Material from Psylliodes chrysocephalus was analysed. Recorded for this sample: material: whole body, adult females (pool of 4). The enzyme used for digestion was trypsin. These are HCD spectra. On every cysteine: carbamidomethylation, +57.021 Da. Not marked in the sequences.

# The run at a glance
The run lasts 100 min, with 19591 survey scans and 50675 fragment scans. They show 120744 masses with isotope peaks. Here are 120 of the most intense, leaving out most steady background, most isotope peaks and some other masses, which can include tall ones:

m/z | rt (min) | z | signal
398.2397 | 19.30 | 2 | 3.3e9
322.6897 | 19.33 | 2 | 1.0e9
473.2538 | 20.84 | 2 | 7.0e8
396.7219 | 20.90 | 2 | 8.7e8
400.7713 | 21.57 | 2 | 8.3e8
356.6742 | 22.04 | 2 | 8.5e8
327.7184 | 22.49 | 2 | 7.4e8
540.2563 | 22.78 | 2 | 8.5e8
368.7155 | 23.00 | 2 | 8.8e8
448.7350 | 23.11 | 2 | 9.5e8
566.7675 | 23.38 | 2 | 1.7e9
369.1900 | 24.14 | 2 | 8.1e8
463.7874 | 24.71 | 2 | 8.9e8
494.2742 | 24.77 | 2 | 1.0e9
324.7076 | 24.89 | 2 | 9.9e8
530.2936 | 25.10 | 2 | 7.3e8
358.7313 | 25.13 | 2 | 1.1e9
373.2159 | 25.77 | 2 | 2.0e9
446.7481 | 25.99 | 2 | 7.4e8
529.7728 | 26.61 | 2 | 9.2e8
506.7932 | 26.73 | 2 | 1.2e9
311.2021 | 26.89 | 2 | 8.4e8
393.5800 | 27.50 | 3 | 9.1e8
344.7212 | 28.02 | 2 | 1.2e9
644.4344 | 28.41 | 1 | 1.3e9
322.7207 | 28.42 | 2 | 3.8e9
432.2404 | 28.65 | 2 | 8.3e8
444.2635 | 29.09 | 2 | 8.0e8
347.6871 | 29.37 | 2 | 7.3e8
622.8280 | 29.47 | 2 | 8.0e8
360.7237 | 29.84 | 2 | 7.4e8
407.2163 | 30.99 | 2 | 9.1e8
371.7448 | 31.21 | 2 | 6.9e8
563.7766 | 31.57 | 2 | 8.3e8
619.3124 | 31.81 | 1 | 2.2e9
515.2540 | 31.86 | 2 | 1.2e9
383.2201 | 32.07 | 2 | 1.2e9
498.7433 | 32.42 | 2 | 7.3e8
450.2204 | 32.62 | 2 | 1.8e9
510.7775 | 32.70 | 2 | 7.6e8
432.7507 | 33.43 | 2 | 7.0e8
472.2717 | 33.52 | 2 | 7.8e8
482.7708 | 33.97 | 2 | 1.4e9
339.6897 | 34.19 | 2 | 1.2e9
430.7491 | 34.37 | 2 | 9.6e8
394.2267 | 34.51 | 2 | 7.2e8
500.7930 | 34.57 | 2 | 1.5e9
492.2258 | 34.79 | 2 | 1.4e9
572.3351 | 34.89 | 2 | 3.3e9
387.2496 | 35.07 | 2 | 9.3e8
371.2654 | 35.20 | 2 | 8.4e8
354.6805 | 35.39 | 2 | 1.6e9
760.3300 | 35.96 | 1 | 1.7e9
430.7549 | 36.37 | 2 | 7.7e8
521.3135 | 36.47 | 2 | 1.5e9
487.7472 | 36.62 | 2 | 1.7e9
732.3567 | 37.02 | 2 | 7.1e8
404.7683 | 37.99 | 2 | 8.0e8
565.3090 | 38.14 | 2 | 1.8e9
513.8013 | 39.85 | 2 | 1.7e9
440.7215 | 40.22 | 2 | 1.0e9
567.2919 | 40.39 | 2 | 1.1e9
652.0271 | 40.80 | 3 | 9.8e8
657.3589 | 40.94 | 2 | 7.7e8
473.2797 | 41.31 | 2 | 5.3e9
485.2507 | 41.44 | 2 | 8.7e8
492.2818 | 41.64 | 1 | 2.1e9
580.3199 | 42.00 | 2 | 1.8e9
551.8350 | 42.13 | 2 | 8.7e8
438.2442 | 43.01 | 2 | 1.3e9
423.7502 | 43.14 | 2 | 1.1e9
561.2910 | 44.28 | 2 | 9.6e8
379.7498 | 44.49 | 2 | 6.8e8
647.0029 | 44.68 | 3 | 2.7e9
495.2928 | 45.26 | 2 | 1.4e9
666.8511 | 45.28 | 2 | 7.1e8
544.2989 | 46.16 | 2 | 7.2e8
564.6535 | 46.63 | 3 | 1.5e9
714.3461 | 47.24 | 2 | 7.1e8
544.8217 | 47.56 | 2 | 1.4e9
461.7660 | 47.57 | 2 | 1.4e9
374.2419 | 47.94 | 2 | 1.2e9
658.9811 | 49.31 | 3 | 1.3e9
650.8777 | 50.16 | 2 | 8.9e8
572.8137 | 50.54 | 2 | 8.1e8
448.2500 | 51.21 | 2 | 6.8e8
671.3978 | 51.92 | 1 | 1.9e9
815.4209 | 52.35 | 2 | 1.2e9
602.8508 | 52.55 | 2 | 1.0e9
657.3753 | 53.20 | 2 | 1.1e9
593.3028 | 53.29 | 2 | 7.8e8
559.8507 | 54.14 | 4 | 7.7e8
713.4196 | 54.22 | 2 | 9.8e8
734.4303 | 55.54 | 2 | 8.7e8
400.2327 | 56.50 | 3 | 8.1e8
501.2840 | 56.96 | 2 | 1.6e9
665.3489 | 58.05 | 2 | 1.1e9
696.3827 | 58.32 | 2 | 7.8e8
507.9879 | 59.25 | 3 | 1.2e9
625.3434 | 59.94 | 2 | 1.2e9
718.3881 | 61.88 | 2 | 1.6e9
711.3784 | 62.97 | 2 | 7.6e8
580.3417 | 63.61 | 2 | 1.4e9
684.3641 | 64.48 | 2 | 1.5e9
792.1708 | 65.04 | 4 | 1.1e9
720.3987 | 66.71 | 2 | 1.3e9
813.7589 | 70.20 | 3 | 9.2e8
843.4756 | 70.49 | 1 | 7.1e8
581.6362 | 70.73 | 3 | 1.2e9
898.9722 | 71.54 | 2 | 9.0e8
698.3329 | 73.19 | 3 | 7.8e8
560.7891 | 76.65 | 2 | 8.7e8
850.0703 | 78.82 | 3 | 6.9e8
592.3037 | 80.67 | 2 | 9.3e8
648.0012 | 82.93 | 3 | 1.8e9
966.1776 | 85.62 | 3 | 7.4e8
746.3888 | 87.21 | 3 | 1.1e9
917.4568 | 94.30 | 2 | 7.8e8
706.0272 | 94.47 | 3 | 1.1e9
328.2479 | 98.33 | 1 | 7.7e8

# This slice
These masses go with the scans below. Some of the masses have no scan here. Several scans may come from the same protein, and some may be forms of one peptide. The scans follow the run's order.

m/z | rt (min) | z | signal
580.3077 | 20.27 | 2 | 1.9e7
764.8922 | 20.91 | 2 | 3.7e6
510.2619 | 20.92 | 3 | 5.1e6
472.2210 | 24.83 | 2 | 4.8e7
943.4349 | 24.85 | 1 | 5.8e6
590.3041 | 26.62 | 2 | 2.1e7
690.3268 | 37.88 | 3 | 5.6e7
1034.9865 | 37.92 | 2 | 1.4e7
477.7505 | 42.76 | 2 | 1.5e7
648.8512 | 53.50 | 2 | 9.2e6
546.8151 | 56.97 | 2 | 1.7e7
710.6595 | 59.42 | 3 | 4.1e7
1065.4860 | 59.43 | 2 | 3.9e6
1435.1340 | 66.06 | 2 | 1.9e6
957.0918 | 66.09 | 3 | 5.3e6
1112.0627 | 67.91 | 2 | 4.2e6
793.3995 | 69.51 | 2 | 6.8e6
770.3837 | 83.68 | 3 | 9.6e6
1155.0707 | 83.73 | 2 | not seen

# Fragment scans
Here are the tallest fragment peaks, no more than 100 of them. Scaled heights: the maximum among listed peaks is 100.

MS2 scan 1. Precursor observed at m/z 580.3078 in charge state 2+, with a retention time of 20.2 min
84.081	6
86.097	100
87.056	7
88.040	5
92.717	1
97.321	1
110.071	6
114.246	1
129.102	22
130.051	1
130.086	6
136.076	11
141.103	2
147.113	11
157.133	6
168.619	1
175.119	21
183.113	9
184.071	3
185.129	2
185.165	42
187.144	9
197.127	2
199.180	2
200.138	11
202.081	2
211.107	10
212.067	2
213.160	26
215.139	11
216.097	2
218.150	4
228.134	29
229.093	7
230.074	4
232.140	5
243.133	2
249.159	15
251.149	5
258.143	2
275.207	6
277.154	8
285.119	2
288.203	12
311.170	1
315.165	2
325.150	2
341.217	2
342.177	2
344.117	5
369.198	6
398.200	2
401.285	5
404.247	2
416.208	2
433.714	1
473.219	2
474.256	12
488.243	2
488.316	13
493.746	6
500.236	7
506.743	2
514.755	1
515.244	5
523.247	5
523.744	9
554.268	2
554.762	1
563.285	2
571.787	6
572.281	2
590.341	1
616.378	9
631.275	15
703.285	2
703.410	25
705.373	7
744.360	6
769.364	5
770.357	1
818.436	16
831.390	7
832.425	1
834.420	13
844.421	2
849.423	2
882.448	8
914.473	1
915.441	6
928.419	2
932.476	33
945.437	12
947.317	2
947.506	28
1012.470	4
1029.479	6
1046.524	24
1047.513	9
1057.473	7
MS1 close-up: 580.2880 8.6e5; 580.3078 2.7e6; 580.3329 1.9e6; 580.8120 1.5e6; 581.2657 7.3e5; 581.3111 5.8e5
Ion assignments: imm L/I (86.097), imm N (87.056), imm D (88.040), y1+ (175.119), a2+ (200.138), b2-NH3+ (211.107), SQ internal (216.097), b2+ (228.134), NN internal (229.093), y2+ (288.203), b3-NH3+ (325.150), b3+ (342.177), NND internal (344.117), y3+ (401.285), y4+ (488.316), y9-H2O++ (514.755), parent-NH3++ (571.787), y5+ (616.378), y6+ (703.410), y7+ (818.436), y8-H2O+ (914.473), y8+ (932.476), y9+ (1046.524)
Best match: INNDSQSIIR
How sure: very high
Further peaks fit a co-eluting peptide: LTNSLMMHGR, charge 2, m/z 580.29; its peaks: b2+ (215.139), y2+ (232.140), y3+ (369.198), y4+ (500.236), y6+ (744.360), y7+ (831.390), y8+ (945.437)

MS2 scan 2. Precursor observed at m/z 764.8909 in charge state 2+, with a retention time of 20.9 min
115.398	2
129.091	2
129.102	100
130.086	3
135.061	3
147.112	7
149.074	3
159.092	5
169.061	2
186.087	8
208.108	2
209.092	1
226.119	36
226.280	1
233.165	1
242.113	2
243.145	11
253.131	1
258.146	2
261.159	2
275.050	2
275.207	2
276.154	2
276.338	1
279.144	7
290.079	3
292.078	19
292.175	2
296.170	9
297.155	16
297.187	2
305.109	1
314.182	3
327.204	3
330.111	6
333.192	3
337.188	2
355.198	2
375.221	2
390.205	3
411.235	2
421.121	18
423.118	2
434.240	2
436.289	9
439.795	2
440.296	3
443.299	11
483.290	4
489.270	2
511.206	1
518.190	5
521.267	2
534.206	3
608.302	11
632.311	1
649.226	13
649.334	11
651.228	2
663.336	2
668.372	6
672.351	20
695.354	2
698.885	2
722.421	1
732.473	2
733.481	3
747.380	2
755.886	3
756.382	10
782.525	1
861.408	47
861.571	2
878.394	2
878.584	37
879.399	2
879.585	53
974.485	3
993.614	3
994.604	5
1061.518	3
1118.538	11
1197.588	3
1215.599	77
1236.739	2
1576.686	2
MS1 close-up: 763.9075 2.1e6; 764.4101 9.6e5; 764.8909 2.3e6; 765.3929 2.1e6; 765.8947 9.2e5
Ion assignments: y1-H2O+ (129.102), y1-NH3+ (130.086), y1+ (147.112), imm W (159.092), b2-NH3+ (169.061), b2+ (186.087), PGS internal (242.113), GSI internal (258.146), b3-H2O+ (296.170), b3-NH3+ (297.155), b3+ (314.182), y2+ (333.192), PGSI internal (355.198), b4+ (411.235), y3+ (434.240), y4+ (521.267), y11++ (608.302), y5+ (649.334), b7+ (668.372), y12++ (672.351), parent-H2O++ (755.886), parent-NH3++ (756.382), y7+ (861.408), y8+ (974.485), y9+ (1061.518), y10+ (1118.538), y11-H2O+ (1197.588), y11+ (1215.599)
Best match: ANKPGSIPDQSTWK
How sure: very high

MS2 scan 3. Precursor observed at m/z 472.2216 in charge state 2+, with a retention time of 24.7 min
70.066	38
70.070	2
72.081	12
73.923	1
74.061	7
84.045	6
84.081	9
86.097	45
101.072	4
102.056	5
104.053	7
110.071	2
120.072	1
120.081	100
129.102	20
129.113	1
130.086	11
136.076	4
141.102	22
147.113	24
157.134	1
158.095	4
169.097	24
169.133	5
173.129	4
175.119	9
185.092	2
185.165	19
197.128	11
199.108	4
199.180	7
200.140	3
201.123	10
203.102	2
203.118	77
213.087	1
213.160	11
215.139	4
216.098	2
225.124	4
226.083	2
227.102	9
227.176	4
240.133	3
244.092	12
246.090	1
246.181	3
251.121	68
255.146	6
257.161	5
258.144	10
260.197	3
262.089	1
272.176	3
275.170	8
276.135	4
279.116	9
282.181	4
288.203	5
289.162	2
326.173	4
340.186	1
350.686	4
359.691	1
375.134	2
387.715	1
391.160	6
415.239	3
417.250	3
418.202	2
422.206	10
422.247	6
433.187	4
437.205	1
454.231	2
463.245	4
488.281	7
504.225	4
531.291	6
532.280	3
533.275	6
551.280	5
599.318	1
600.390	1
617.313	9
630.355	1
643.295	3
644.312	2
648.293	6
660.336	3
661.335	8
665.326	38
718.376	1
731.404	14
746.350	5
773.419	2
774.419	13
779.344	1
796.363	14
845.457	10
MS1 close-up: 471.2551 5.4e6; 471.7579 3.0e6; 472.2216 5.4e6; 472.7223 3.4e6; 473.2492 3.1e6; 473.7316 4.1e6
Ion assignments: imm E-H2O (84.045), imm K-NH3 (84.081), imm Q (101.072), imm E (102.056), imm M (104.053), imm F (120.081), y1-H2O+ (129.102), y1-NH3+ (130.086), y1+ (147.113), a2+ (251.121), y2-H2O+ (257.161), y2-NH3+ (258.144), y2+ (275.170), b2+ (279.116), MNE internal (375.134), NEF internal (391.160), y3+ (422.247), y4-H2O+ (533.275), y4+ (551.280), y5-NH3+ (648.293), y5+ (665.326), y6-NH3+ (779.344), y6+ (796.363)
Best match: FMNEFQK
How sure: very high

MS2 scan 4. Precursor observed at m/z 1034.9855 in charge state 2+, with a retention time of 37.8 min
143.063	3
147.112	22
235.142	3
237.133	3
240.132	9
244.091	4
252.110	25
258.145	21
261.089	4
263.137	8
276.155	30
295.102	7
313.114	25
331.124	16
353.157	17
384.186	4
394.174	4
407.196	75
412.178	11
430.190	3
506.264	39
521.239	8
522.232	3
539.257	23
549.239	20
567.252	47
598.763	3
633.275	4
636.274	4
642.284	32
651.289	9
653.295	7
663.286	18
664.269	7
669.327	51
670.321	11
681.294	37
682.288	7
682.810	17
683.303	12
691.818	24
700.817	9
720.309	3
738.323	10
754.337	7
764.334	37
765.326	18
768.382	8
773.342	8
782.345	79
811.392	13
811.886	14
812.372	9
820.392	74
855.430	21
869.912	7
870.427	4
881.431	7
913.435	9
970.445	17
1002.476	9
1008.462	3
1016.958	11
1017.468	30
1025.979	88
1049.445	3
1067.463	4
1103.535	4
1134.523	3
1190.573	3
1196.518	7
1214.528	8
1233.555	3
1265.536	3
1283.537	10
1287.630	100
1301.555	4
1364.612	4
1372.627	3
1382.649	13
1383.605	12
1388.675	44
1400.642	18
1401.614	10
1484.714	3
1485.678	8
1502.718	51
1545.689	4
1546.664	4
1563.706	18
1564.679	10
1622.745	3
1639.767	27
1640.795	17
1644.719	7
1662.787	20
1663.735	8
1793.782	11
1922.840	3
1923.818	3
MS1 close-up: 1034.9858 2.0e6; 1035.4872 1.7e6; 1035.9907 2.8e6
Ion assignments: y1+ (147.112), VY-CO internal (235.142), VH internal (237.133), b2+ (244.091), HN internal (252.110), y2-H2O+ (258.145), ME internal (261.089), VY internal (263.137), y2+ (276.155), b3-H2O+ (313.114), b3+ (331.124), HNT internal (353.157), y3+ (407.196), b4-H2O+ (412.178), b4+ (430.190), y4+ (506.264), a5+ (539.257), b5-H2O+ (549.239), b5+ (567.252), b11-H2O++ (598.763), b12-H2O++ (642.284), b12++ (651.289), a6+ (653.295), b6-H2O+ (663.286), b6-NH3+ (664.269), y5+ (669.327), b6+ (681.294), b13-H2O++ (691.818), b13++ (700.817), b7-H2O+ (764.334), b7-NH3+ (765.326), y6+ (768.382), b14-H2O++ (773.342), b7+ (782.345), y14-H2O++ (811.392), y14-NH3++ (811.886), y14++ (820.392), y7+ (855.430), y15++ (869.912), y16++ (913.435), y17++ (970.445), parent-H2O++ (1025.979), b10-H2O+ (1049.445), b10+ (1067.463), y9+ (1103.535), y10+ (1190.573), b11-H2O+ (1196.518), b11+ (1214.528), y11+ (1287.630), b12+ (1301.555), b13-H2O+ (1382.649), b13-NH3+ (1383.605), y12+ (1388.675), b13+ (1400.642), y13-H2O+ (1484.714), y13-NH3+ (1485.678), y13+ (1502.718), b14-H2O+ (1545.689), b14-NH3+ (1546.664), b14+ (1563.706), y14-NH3+ (1622.745), y14+ (1639.767), b15+ (1662.787), b16+ (1793.782), b17+ (1922.840)
Best match: ENSVHNTPSTFSVYVMEK
How sure: very high

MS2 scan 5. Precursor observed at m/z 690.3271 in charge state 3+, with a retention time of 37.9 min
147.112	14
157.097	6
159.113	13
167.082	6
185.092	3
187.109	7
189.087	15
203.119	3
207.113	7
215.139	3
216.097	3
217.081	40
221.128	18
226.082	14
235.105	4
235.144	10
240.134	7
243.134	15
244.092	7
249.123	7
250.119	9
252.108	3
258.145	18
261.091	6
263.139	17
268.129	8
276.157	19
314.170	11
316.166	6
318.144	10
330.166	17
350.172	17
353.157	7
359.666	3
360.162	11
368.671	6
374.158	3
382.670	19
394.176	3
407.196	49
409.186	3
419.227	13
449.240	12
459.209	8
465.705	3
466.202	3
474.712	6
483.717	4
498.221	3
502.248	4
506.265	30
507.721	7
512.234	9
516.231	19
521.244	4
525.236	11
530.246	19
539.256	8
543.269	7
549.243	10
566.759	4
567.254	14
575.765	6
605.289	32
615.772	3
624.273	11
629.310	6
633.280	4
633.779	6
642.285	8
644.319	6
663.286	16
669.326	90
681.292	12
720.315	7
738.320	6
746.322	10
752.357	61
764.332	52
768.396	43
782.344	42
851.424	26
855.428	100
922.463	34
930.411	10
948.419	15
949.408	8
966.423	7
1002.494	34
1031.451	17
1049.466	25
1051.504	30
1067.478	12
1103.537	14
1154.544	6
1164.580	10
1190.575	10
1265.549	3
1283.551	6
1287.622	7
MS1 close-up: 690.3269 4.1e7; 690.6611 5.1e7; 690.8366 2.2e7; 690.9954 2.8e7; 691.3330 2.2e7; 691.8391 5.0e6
Same neutral mass as scan 4, in a different charge state and at about the same time. The peaks in common include that scan's y3+, y4+, y5+, y6+, y7+, y9+, y10+ and y11+.
Ion assignments: y1+ (147.112), PS-CO internal (157.097), SV-CO internal (159.113), PS-H2O internal (167.082), PS internal (185.092), SV internal (187.109), ST internal (189.087), a2+ (216.097), TF-CO internal (221.128), b2-H2O+ (226.082), VY-CO internal (235.144), b2+ (244.092), TF internal (249.123), HN internal (252.108), y2-H2O+ (258.145), ME internal (261.091), VY internal (263.139), y2+ (276.157), SVY internal (350.172), HNT internal (353.157), b7-H2O++ (382.670), y3+ (407.196), SVYV internal (449.240), b9-H2O++ (474.712), b9++ (483.717), y4+ (506.265), b10-H2O++ (525.236), a5+ (539.256), y9-H2O++ (543.269), b5-H2O+ (549.243), b5+ (567.254), b12-H2O++ (642.285), y11++ (644.319), b6-H2O+ (663.286), y5+ (669.326), b6+ (681.292), b7-H2O+ (764.332), y6+ (768.396), b7+ (782.344), y7+ (855.428), b9-H2O+ (948.419), b9-NH3+ (949.408), b9+ (966.423), y8+ (1002.494), b10-H2O+ (1049.466), b10+ (1067.478), y9+ (1103.537), y10+ (1190.575), b12-H2O+ (1283.551), y11+ (1287.622)
Best match: ENSVHNTPSTFSVYVMEK
How sure: very high

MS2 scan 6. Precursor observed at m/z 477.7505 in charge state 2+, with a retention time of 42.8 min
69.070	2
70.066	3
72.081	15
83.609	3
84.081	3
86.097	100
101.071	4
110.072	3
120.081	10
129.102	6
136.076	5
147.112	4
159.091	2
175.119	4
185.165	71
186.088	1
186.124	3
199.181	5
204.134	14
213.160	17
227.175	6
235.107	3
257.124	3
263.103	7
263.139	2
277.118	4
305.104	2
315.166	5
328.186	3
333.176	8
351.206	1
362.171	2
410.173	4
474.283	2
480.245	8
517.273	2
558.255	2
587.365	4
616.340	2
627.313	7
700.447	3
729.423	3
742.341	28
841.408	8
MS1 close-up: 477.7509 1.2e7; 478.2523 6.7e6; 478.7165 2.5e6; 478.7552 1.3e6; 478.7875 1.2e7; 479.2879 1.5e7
Ion assignments: imm V (72.081), imm K-NH3 (84.081), imm L/I (86.097), imm F (120.081), y1-H2O+ (129.102), y1+ (147.112), a2+ (185.165), y2-H2O+ (186.124), y2+ (204.134), b2+ (213.160), DF-CO internal (235.107), DF internal (263.103), FE internal (277.118), y3-H2O+ (315.166), b3+ (328.186), y3+ (333.176), VDF internal (362.171), DFF internal (410.173), y4+ (480.245), y5+ (627.313), y6+ (742.341), y7+ (841.408)
Best match: IVDFFEGK
How sure: very high

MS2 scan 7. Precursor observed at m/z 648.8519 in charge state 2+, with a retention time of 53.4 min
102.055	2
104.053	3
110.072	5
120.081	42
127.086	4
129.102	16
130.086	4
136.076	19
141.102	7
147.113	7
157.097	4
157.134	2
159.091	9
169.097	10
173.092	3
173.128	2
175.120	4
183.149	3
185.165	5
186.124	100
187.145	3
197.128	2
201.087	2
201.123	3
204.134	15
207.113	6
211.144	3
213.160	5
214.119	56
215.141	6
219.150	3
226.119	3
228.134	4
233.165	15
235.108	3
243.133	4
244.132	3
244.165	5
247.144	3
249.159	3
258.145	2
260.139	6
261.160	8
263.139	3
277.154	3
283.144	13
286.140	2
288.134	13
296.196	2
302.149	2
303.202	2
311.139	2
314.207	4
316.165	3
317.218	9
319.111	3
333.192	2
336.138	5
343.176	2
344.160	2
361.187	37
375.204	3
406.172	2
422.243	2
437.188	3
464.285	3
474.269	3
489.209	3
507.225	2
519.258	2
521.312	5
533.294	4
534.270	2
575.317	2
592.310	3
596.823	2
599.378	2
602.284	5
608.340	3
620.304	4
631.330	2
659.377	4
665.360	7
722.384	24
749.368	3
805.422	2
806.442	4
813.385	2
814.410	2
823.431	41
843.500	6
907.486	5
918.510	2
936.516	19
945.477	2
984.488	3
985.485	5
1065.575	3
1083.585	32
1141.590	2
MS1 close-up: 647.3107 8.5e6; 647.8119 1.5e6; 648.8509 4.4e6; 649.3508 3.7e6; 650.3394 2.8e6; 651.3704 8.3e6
Ion assignments: imm F (120.081), y1-H2O+ (129.102), y1-NH3+ (130.086), y1+ (147.113), a2+ (186.124), LT-CO internal (187.145), LT-H2O internal (197.128), y2+ (204.134), b2+ (214.119), LT internal (215.141), VF-CO internal (219.150), FL-CO internal (233.165), VF internal (247.144), FL internal (261.160), y3+ (317.218), a3+ (333.192), b3-H2O+ (343.176), b3-NH3+ (344.160), b3+ (361.187), GFLG internal (375.204), y4+ (464.285), b4+ (474.269), y5+ (521.312), y11-H2O++ (533.294), b5+ (575.317), y6+ (608.340), y7+ (665.360), y8+ (722.384), y9-H2O+ (805.422), y9+ (823.431), y10-H2O+ (918.510), y10+ (936.516), y11-H2O+ (1065.575), y11+ (1083.585)
Best match: NVFLTGGSGFLGK
How sure: very high

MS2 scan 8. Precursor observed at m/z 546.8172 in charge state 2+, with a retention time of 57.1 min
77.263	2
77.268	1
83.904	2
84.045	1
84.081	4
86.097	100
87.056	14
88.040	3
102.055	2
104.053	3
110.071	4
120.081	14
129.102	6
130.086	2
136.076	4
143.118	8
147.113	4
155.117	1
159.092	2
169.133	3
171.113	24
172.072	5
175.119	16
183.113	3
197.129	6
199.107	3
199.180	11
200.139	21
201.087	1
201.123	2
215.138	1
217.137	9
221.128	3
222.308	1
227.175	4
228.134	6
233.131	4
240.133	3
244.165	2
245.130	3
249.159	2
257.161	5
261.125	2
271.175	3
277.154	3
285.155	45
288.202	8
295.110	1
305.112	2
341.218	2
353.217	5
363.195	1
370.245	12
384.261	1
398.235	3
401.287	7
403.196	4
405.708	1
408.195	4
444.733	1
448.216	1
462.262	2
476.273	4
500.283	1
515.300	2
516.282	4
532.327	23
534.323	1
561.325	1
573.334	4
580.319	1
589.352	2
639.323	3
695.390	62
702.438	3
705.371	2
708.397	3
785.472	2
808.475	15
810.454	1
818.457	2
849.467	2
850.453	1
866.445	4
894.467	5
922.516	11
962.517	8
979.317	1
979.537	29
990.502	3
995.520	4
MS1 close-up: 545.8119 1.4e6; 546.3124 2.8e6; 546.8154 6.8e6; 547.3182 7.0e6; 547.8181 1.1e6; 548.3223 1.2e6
Ion assignments: imm L/I (86.097), imm N (87.056), imm M (104.053), imm Y (136.076), a2+ (143.118), b2+ (171.113), GN internal (172.072), y1+ (175.119), LL-CO internal (199.180), NI-CO internal (200.139), ML-CO internal (217.137), LL internal (227.175), NI internal (228.134), ML internal (245.130), IY-CO internal (249.159), a3+ (257.161), y2-NH3+ (271.175), IY internal (277.154), b3+ (285.155), y2+ (288.202), YM internal (295.110), a4+ (370.245), y3-NH3+ (384.261), b4+ (398.235), y3+ (401.287), IYM internal (408.195), GNIY internal (448.216), y4-NH3+ (515.300), y4+ (532.327), y5+ (695.390), y6+ (808.475), y7+ (922.516), y8-NH3+ (962.517), y8+ (979.537)
Best match: IGNIYMLLR
How sure: very high

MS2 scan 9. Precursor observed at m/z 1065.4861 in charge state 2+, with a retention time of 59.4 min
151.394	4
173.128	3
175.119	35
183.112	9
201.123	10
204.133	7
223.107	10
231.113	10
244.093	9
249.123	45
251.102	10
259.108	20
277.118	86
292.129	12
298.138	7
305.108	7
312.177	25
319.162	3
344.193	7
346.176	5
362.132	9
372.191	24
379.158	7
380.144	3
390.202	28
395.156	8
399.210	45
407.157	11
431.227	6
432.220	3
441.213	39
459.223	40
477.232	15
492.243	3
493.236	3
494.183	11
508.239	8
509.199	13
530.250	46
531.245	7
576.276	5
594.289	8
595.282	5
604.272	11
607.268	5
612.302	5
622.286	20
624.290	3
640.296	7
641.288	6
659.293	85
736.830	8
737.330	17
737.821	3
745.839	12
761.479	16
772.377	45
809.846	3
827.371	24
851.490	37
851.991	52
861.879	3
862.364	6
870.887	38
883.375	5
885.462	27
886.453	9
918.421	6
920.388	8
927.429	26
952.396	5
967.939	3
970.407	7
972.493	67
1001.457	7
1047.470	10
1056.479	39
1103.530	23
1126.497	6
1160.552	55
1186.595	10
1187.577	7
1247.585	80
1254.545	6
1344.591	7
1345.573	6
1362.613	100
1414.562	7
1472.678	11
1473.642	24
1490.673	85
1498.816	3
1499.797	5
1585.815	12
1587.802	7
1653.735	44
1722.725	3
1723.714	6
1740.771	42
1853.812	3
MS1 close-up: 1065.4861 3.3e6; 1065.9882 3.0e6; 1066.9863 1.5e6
Ion assignments: LS-CO internal (173.128), y1+ (175.119), LS-H2O internal (183.112), LS internal (201.123), SY-CO internal (223.107), QD internal (244.093), a2+ (249.123), SY internal (251.102), b2-H2O+ (259.108), b2+ (277.118), YQ internal (292.129), y2+ (312.177), b3-H2O+ (372.191), SYQ internal (379.158), b3+ (390.202), y3+ (399.210), YQD internal (407.157), b4-H2O+ (459.223), b4+ (477.232), LSYQ internal (492.243), y4+ (530.250), a5+ (612.302), b5-H2O+ (622.286), b5+ (640.296), y5-H2O+ (641.288), y5+ (659.293), y13-H2O++ (736.830), y13-NH3++ (737.330), y13++ (745.839), y6+ (772.377), y14++ (827.371), y15-H2O++ (861.879), y15++ (870.887), b7+ (883.375), y7+ (885.462), y16-H2O++ (918.421), y16++ (927.429), b8-H2O+ (952.396), b8+ (970.407), y8+ (972.493), parent-H2O++ (1056.479), y9+ (1103.530), y10+ (1160.552), y11+ (1247.585), y12-H2O+ (1344.591), y12+ (1362.613), y13-NH3+ (1473.642), y13+ (1490.673), y14+ (1653.735), y15+ (1740.771)
Best match: EFLSYQDSGMSLIEMSHR
How sure: very high

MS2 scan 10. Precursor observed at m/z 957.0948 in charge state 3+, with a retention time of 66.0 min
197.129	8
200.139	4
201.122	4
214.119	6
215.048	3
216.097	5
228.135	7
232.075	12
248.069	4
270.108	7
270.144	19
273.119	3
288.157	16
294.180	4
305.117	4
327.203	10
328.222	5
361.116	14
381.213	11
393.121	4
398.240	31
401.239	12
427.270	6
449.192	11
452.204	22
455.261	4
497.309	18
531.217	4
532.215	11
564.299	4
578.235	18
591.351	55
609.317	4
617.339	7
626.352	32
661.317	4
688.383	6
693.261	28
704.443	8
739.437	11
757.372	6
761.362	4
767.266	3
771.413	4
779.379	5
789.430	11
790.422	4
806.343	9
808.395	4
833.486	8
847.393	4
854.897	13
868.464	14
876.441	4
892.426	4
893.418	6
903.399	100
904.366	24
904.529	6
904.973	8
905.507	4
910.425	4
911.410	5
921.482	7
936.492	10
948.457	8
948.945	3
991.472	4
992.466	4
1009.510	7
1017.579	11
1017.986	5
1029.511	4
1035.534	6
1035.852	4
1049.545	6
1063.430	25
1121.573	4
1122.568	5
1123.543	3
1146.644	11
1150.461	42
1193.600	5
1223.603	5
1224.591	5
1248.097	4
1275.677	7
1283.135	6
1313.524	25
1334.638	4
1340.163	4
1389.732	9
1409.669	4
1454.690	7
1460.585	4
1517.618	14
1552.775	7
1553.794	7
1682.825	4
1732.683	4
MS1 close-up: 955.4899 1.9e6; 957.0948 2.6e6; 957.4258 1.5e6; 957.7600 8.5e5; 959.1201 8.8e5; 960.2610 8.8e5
Ion assignments: VQ-CO internal (200.139), SL internal (201.122), NT internal (216.097), VQ internal (228.135), SC internal (248.069), b3-H2O+ (270.144), SQG internal (273.119), b3+ (288.157), b4+ (401.239), y3+ (449.192), y7++ (452.204), y8++ (532.215), b5+ (564.299), y4+ (578.235), b6-NH3+ (661.317), y5+ (693.261), y6+ (806.343), b8-H2O+ (892.426), b8-NH3+ (893.418), y7+ (903.399), b8+ (910.425), b9-NH3+ (992.466), b9+ (1009.510), y8+ (1063.430), y9+ (1150.461), b11+ (1224.591), y10+ (1313.524), b12-H2O+ (1334.638), b13+ (1409.669), y11+ (1460.585), y12+ (1517.618), y14+ (1732.683)
Best match: SSLLYNTMVQSQGFYSCPIDENCR
How sure: very high

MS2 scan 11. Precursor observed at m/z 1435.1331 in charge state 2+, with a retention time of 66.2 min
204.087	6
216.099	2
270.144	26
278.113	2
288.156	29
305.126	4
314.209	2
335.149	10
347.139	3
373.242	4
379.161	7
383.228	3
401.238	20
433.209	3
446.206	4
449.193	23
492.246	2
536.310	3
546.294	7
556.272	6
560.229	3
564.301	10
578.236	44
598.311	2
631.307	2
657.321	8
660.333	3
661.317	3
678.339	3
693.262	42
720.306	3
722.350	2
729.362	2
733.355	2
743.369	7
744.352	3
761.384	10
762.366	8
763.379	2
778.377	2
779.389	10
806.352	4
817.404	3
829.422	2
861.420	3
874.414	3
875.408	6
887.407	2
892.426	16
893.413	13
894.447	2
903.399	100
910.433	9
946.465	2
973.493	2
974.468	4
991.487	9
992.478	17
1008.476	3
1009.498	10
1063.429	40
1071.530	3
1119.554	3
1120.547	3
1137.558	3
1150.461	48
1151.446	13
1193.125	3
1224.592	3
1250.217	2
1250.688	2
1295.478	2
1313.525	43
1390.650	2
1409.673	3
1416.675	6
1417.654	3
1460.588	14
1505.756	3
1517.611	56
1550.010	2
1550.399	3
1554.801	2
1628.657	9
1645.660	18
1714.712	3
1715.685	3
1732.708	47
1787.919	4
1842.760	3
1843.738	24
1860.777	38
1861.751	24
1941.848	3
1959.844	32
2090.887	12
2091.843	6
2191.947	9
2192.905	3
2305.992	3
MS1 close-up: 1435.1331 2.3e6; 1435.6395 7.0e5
The same neutral mass as scan 10, in a different charge state and at about the same time. Recurring here: that scan's y6+, y7+, y8+, y9+, y10+, y11+, y12+ and y14+.
Ion assignments: NT internal (216.099), b3-H2O+ (270.144), YN internal (278.113), b3+ (288.156), SLL internal (314.209), y2+ (335.149), NTM internal (347.139), a4+ (373.242), YNT internal (379.161), b4-H2O+ (383.228), b4+ (401.238), NTMV internal (446.206), y3+ (449.193), LYNT internal (492.246), a5+ (536.310), b5-H2O+ (546.294), y4-H2O+ (560.229), b5+ (564.301), y4+ (578.236), b6-H2O+ (660.333), b6-NH3+ (661.317), b6+ (678.339), y5+ (693.262), b7-H2O+ (761.384), b7-NH3+ (762.366), b7+ (779.389), y6+ (806.352), b8-H2O+ (892.426), b8-NH3+ (893.413), y7+ (903.399), b8+ (910.433), b9-H2O+ (991.487), b9-NH3+ (992.478), b9+ (1009.498), y8+ (1063.429), b10-H2O+ (1119.554), b10-NH3+ (1120.547), b10+ (1137.558), y9+ (1150.461), b11+ (1224.592), y10+ (1313.525), b13+ (1409.673), y11+ (1460.588), y12+ (1517.611), y13-NH3+ (1628.657), y13+ (1645.660), y14-H2O+ (1714.712), y14-NH3+ (1715.685), y14+ (1732.708), y15-H2O+ (1842.760), y15-NH3+ (1843.738), y15+ (1860.777), y16-H2O+ (1941.848), y16+ (1959.844), y17+ (2090.887), y18+ (2191.947), y19+ (2305.992)
Best match: SSLLYNTMVQSQGFYSCPIDENCR
How sure: very high

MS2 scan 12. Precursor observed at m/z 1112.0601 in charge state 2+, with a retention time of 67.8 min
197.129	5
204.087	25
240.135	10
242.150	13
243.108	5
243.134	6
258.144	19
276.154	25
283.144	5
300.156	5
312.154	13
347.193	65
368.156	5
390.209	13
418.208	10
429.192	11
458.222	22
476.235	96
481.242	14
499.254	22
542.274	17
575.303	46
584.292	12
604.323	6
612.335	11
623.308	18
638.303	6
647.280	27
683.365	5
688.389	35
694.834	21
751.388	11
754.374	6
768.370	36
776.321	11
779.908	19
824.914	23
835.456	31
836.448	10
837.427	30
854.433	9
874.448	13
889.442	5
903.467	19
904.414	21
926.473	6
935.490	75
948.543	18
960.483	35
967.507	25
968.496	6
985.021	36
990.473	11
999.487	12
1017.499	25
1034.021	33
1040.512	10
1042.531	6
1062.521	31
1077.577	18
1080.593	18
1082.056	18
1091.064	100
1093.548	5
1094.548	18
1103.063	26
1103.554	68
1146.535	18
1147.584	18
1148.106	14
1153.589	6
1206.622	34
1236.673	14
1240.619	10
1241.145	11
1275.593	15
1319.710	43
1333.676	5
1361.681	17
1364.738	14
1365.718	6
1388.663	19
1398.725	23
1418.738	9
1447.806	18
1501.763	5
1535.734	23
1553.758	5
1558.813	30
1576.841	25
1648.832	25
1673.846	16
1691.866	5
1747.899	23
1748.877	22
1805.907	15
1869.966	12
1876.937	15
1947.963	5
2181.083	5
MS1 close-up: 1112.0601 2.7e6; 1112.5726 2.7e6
Ion assignments: LE internal (243.134), y2-H2O+ (258.144), y2+ (276.154), VEA internal (300.156), y3+ (347.193), b4+ (418.208), y4-H2O+ (458.222), y4+ (476.235), y5+ (575.303), b12++ (638.303), b7+ (647.280), y6+ (688.389), b13++ (694.834), b14++ (768.370), b8+ (776.321), y13-H2O++ (779.908), b15++ (824.914), y7+ (835.456), y14-H2O++ (837.427), b16++ (874.448), y16++ (903.467), b9+ (904.414), y8+ (948.543), y17++ (960.483), b10-H2O+ (999.487), b10+ (1017.499), y18++ (1034.021), y19++ (1062.521), y9+ (1077.577), parent-H2O++ (1103.063), parent-NH3++ (1103.554), b11+ (1146.535), y10+ (1206.622), b12+ (1275.593), y11+ (1319.710), b13+ (1388.663), y12+ (1447.806), b14+ (1535.734), y13-H2O+ (1558.813), y13+ (1576.841), b15+ (1648.832), y14-H2O+ (1673.846), y14+ (1691.866), b16+ (1747.899), y15+ (1748.877), y16+ (1805.907), b17+ (1876.937), b18+ (1947.963)
Best match: VGFNGGDEKLEELFLVEAEK
How sure: very high
Further peaks fit a co-eluting peptide: GALEGALGGQWIPDVPVDGHGAGVIGGGIVGHGSAR, charge 3, m/z 1111.91; its peaks: b3+ (242.150), y4+ (390.209), b6+ (499.254), y6+ (584.292), b7+ (612.335), b10+ (854.433), y11+ (967.507), b11+ (1040.512), y12+ (1080.593), y14+ (1236.673), y16+ (1364.738), y21+ (1869.966)

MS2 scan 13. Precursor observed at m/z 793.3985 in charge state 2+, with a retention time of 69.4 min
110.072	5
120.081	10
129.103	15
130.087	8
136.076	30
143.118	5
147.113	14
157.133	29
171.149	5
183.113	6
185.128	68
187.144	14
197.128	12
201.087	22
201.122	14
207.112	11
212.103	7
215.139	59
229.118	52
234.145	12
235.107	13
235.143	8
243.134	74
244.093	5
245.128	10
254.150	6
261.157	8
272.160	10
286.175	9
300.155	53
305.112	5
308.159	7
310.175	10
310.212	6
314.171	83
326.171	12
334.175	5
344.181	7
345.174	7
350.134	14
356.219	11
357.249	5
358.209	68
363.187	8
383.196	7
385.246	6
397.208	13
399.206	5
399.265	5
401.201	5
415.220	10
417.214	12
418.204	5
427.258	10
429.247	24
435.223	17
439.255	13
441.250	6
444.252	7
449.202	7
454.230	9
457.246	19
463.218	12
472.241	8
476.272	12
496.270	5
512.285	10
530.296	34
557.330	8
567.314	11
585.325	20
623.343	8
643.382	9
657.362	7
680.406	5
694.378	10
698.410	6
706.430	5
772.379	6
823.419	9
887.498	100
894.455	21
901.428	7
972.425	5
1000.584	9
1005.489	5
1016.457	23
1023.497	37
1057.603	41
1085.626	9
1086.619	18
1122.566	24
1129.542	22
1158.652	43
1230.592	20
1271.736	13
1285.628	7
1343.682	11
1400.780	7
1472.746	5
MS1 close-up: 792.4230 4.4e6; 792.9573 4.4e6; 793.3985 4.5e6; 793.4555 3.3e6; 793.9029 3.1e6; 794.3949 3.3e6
Ion assignments: imm F (120.081), y1-H2O+ (129.103), y1-NH3+ (130.087), imm Y (136.076), y1+ (147.113), a2+ (215.139), b2+ (243.134), y2+ (310.175), ELT-H2O internal (326.171), ELT internal (344.181), b3+ (356.219), b4-H2O+ (439.255), y3+ (457.246), DSIF internal (463.218), y5+ (657.362), y6+ (772.379), y7+ (901.428), y8+ (1016.457), y10+ (1230.592), y11+ (1343.682)
Best match: LELTLDEDSIFYK
How sure: high
Alternatives: LDAYVEAEAFLESK via the M+1 peak (very low)
Further peaks fit a co-eluting peptide: IAELTGLPFITAPNK, charge 2, m/z 792.95; its peaks: b2+ (185.128), y2+ (261.157), b3+ (314.171), y3+ (358.209), b4+ (427.258), y4+ (429.247), y5+ (530.296), b6+ (585.325), y6+ (643.382), b7+ (698.410), y8+ (887.498), y9+ (1000.584), y10+ (1057.603), y11+ (1158.652), y12+ (1271.736), y13+ (1400.780)

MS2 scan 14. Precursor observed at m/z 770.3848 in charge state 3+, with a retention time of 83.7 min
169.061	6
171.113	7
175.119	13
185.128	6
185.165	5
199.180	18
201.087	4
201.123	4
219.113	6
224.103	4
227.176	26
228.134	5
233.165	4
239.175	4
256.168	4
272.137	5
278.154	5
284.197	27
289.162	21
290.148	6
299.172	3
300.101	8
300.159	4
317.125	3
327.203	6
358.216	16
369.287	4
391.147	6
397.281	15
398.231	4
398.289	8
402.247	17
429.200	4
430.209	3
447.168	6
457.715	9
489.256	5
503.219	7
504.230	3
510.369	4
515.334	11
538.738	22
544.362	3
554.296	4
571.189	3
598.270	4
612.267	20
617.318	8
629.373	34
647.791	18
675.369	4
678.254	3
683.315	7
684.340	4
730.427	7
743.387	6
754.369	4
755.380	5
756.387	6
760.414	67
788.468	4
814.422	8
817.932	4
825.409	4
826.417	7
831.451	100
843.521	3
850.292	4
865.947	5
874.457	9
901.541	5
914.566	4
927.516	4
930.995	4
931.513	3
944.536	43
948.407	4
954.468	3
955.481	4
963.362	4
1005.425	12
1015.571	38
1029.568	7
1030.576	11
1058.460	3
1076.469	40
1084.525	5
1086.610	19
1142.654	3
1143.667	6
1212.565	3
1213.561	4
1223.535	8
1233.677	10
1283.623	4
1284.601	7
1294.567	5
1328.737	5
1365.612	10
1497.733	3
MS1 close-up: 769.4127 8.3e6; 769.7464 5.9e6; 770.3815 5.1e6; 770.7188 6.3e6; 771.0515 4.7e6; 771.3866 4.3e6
Ion assignments: y1+ (175.119), AI internal (185.128), a2+ (199.180), AF internal (219.113), b2+ (227.176), NL internal (228.134), AAI internal (256.168), y2-NH3+ (272.137), y2+ (289.162), AFA internal (290.148), AAIA internal (327.203), b3+ (358.216), MMQ internal (391.147), y3+ (402.247), IAMN internal (430.209), b4+ (489.256), IMMQ internal (504.230), y4+ (515.334), b5+ (617.318), y5+ (629.373), y6-NH3+ (743.387), y6+ (760.414), y7-NH3+ (814.422), y7+ (831.451), y8-NH3+ (927.516), y8+ (944.536), b9+ (948.407), b10+ (1005.425), y9+ (1015.571), b11-H2O+ (1058.460), b11+ (1076.469), y10+ (1086.610), b12+ (1223.535), y11+ (1233.677), b13+ (1294.567), b14+ (1365.612)
Best match: IIMMQGGGCGAFAAIAMNLLNR
How sure: very high

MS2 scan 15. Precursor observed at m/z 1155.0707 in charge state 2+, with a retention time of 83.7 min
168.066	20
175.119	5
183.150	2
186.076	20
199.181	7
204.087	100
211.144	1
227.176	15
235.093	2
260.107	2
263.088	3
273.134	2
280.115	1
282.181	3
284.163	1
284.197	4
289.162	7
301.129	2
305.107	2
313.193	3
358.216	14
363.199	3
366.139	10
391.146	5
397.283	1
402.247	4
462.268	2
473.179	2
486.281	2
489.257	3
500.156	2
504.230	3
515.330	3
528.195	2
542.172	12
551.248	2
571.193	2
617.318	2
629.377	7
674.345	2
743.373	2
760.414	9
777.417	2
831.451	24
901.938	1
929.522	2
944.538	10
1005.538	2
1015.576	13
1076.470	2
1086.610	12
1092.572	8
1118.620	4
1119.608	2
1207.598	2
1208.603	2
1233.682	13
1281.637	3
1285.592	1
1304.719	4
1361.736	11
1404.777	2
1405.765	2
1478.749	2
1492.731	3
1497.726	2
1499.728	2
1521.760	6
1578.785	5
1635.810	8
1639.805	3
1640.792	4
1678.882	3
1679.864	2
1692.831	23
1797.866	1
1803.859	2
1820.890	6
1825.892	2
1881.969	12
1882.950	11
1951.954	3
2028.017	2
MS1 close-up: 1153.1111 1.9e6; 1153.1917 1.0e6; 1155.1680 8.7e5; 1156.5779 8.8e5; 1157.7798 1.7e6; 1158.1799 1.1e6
Same neutral mass as scan 14, in a different charge state and at about the same time. Recurring here: that scan's y4+, y5+, y6+, y7+, y8+, y9+, y10+ and y11+.
Ion assignments: y1+ (175.119), a2+ (199.181), b2+ (227.176), MM-CO internal (235.093), MQ internal (260.107), MM internal (263.088), y2+ (289.162), b3+ (358.216), MMQ internal (391.146), y3+ (402.247), b4+ (489.257), IMMQ internal (504.230), y4+ (515.330), b5+ (617.318), y5+ (629.377), b6+ (674.345), y6+ (760.414), y7+ (831.451), y8+ (944.538), y9+ (1015.576), b11+ (1076.470), y10+ (1086.610), y11+ (1233.682), y12+ (1304.719), y13+ (1361.736), y14+ (1521.760), y15+ (1578.785), y16+ (1635.810), y17+ (1692.831), y18-NH3+ (1803.859), y18+ (1820.890), y19+ (1951.954)
Best match: IIMMQGGGCGAFAAIAMNLLNR
How sure: very high

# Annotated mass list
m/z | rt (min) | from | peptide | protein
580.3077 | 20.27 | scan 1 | INNDSQSIIR | phosphoserine transaminase (A0A9P0G9T0)
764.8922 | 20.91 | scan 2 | ANKPGSIPDQSTWK | phosphoserine transaminase (A0A9P0G9T0)
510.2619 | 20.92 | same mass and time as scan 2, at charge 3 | ANKPGSIPDQSTWK | phosphoserine transaminase (A0A9P0G9T0)
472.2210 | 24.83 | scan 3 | FMNEFQK | phosphoserine transaminase (A0A9P0G9T0)
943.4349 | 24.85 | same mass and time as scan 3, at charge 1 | FMNEFQK | phosphoserine transaminase (A0A9P0G9T0)
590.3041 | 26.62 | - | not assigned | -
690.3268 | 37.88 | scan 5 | ENSVHNTPSTFSVYVMEK | phosphoserine transaminase (A0A9P0G9T0)
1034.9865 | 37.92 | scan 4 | ENSVHNTPSTFSVYVMEK | phosphoserine transaminase (A0A9P0G9T0)
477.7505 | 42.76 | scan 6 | IVDFFEGK | Fatty acyl-CoA reductase (A0A9P0CFZ8)
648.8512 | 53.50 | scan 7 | NVFLTGGSGFLGK | Fatty acyl-CoA reductase (A0A9P0CFZ8)
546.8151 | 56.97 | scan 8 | IGNIYMLLR | Fatty acyl-CoA reductase (A0A9P0CFZ8)
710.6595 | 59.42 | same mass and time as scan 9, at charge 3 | EFLSYQDSGMSLIEMSHR | phosphoserine transaminase (A0A9P0G9T0)
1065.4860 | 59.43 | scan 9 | EFLSYQDSGMSLIEMSHR | phosphoserine transaminase (A0A9P0G9T0)
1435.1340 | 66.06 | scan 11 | SSLLYNTMVQSQGFYSCPIDENCR | phosphoserine transaminase (A0A9P0G9T0)
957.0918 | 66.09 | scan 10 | SSLLYNTMVQSQGFYSCPIDENCR | phosphoserine transaminase (A0A9P0G9T0)
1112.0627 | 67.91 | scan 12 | VGFNGGDEKLEELFLVEAEK | phosphoserine transaminase (A0A9P0G9T0)
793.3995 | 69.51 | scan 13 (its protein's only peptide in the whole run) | LELTLDEDSIFYK | EF-hand domain-containing protein (A0A9P0CUK3) (rests on one peptide)
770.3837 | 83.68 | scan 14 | IIMMQGGGCGAFAAIAMNLLNR | phosphoserine transaminase (A0A9P0G9T0)
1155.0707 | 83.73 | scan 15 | IIMMQGGGCGAFAAIAMNLLNR | phosphoserine transaminase (A0A9P0G9T0)

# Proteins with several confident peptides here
- Scans 1, 2, 3, 4, 5, 9, 10, 11, 12, 14 and 15: 8 peptides of phosphoserine transaminase (PSYICH_LOCUS8318, A0A9P0G9T0). These scans cover residues 28-45, 52-61, 72-93, 126-139, 234-251, 273-296, 305-324 and 358-364 of its 369 residues.
- Scans 6, 7 and 8: 3 peptides of Fatty acyl-CoA reductase (PSYICH_LOCUS365, A0A9P0CFZ8). These scans cover residues 3-23 and 36-44 of its 508 residues.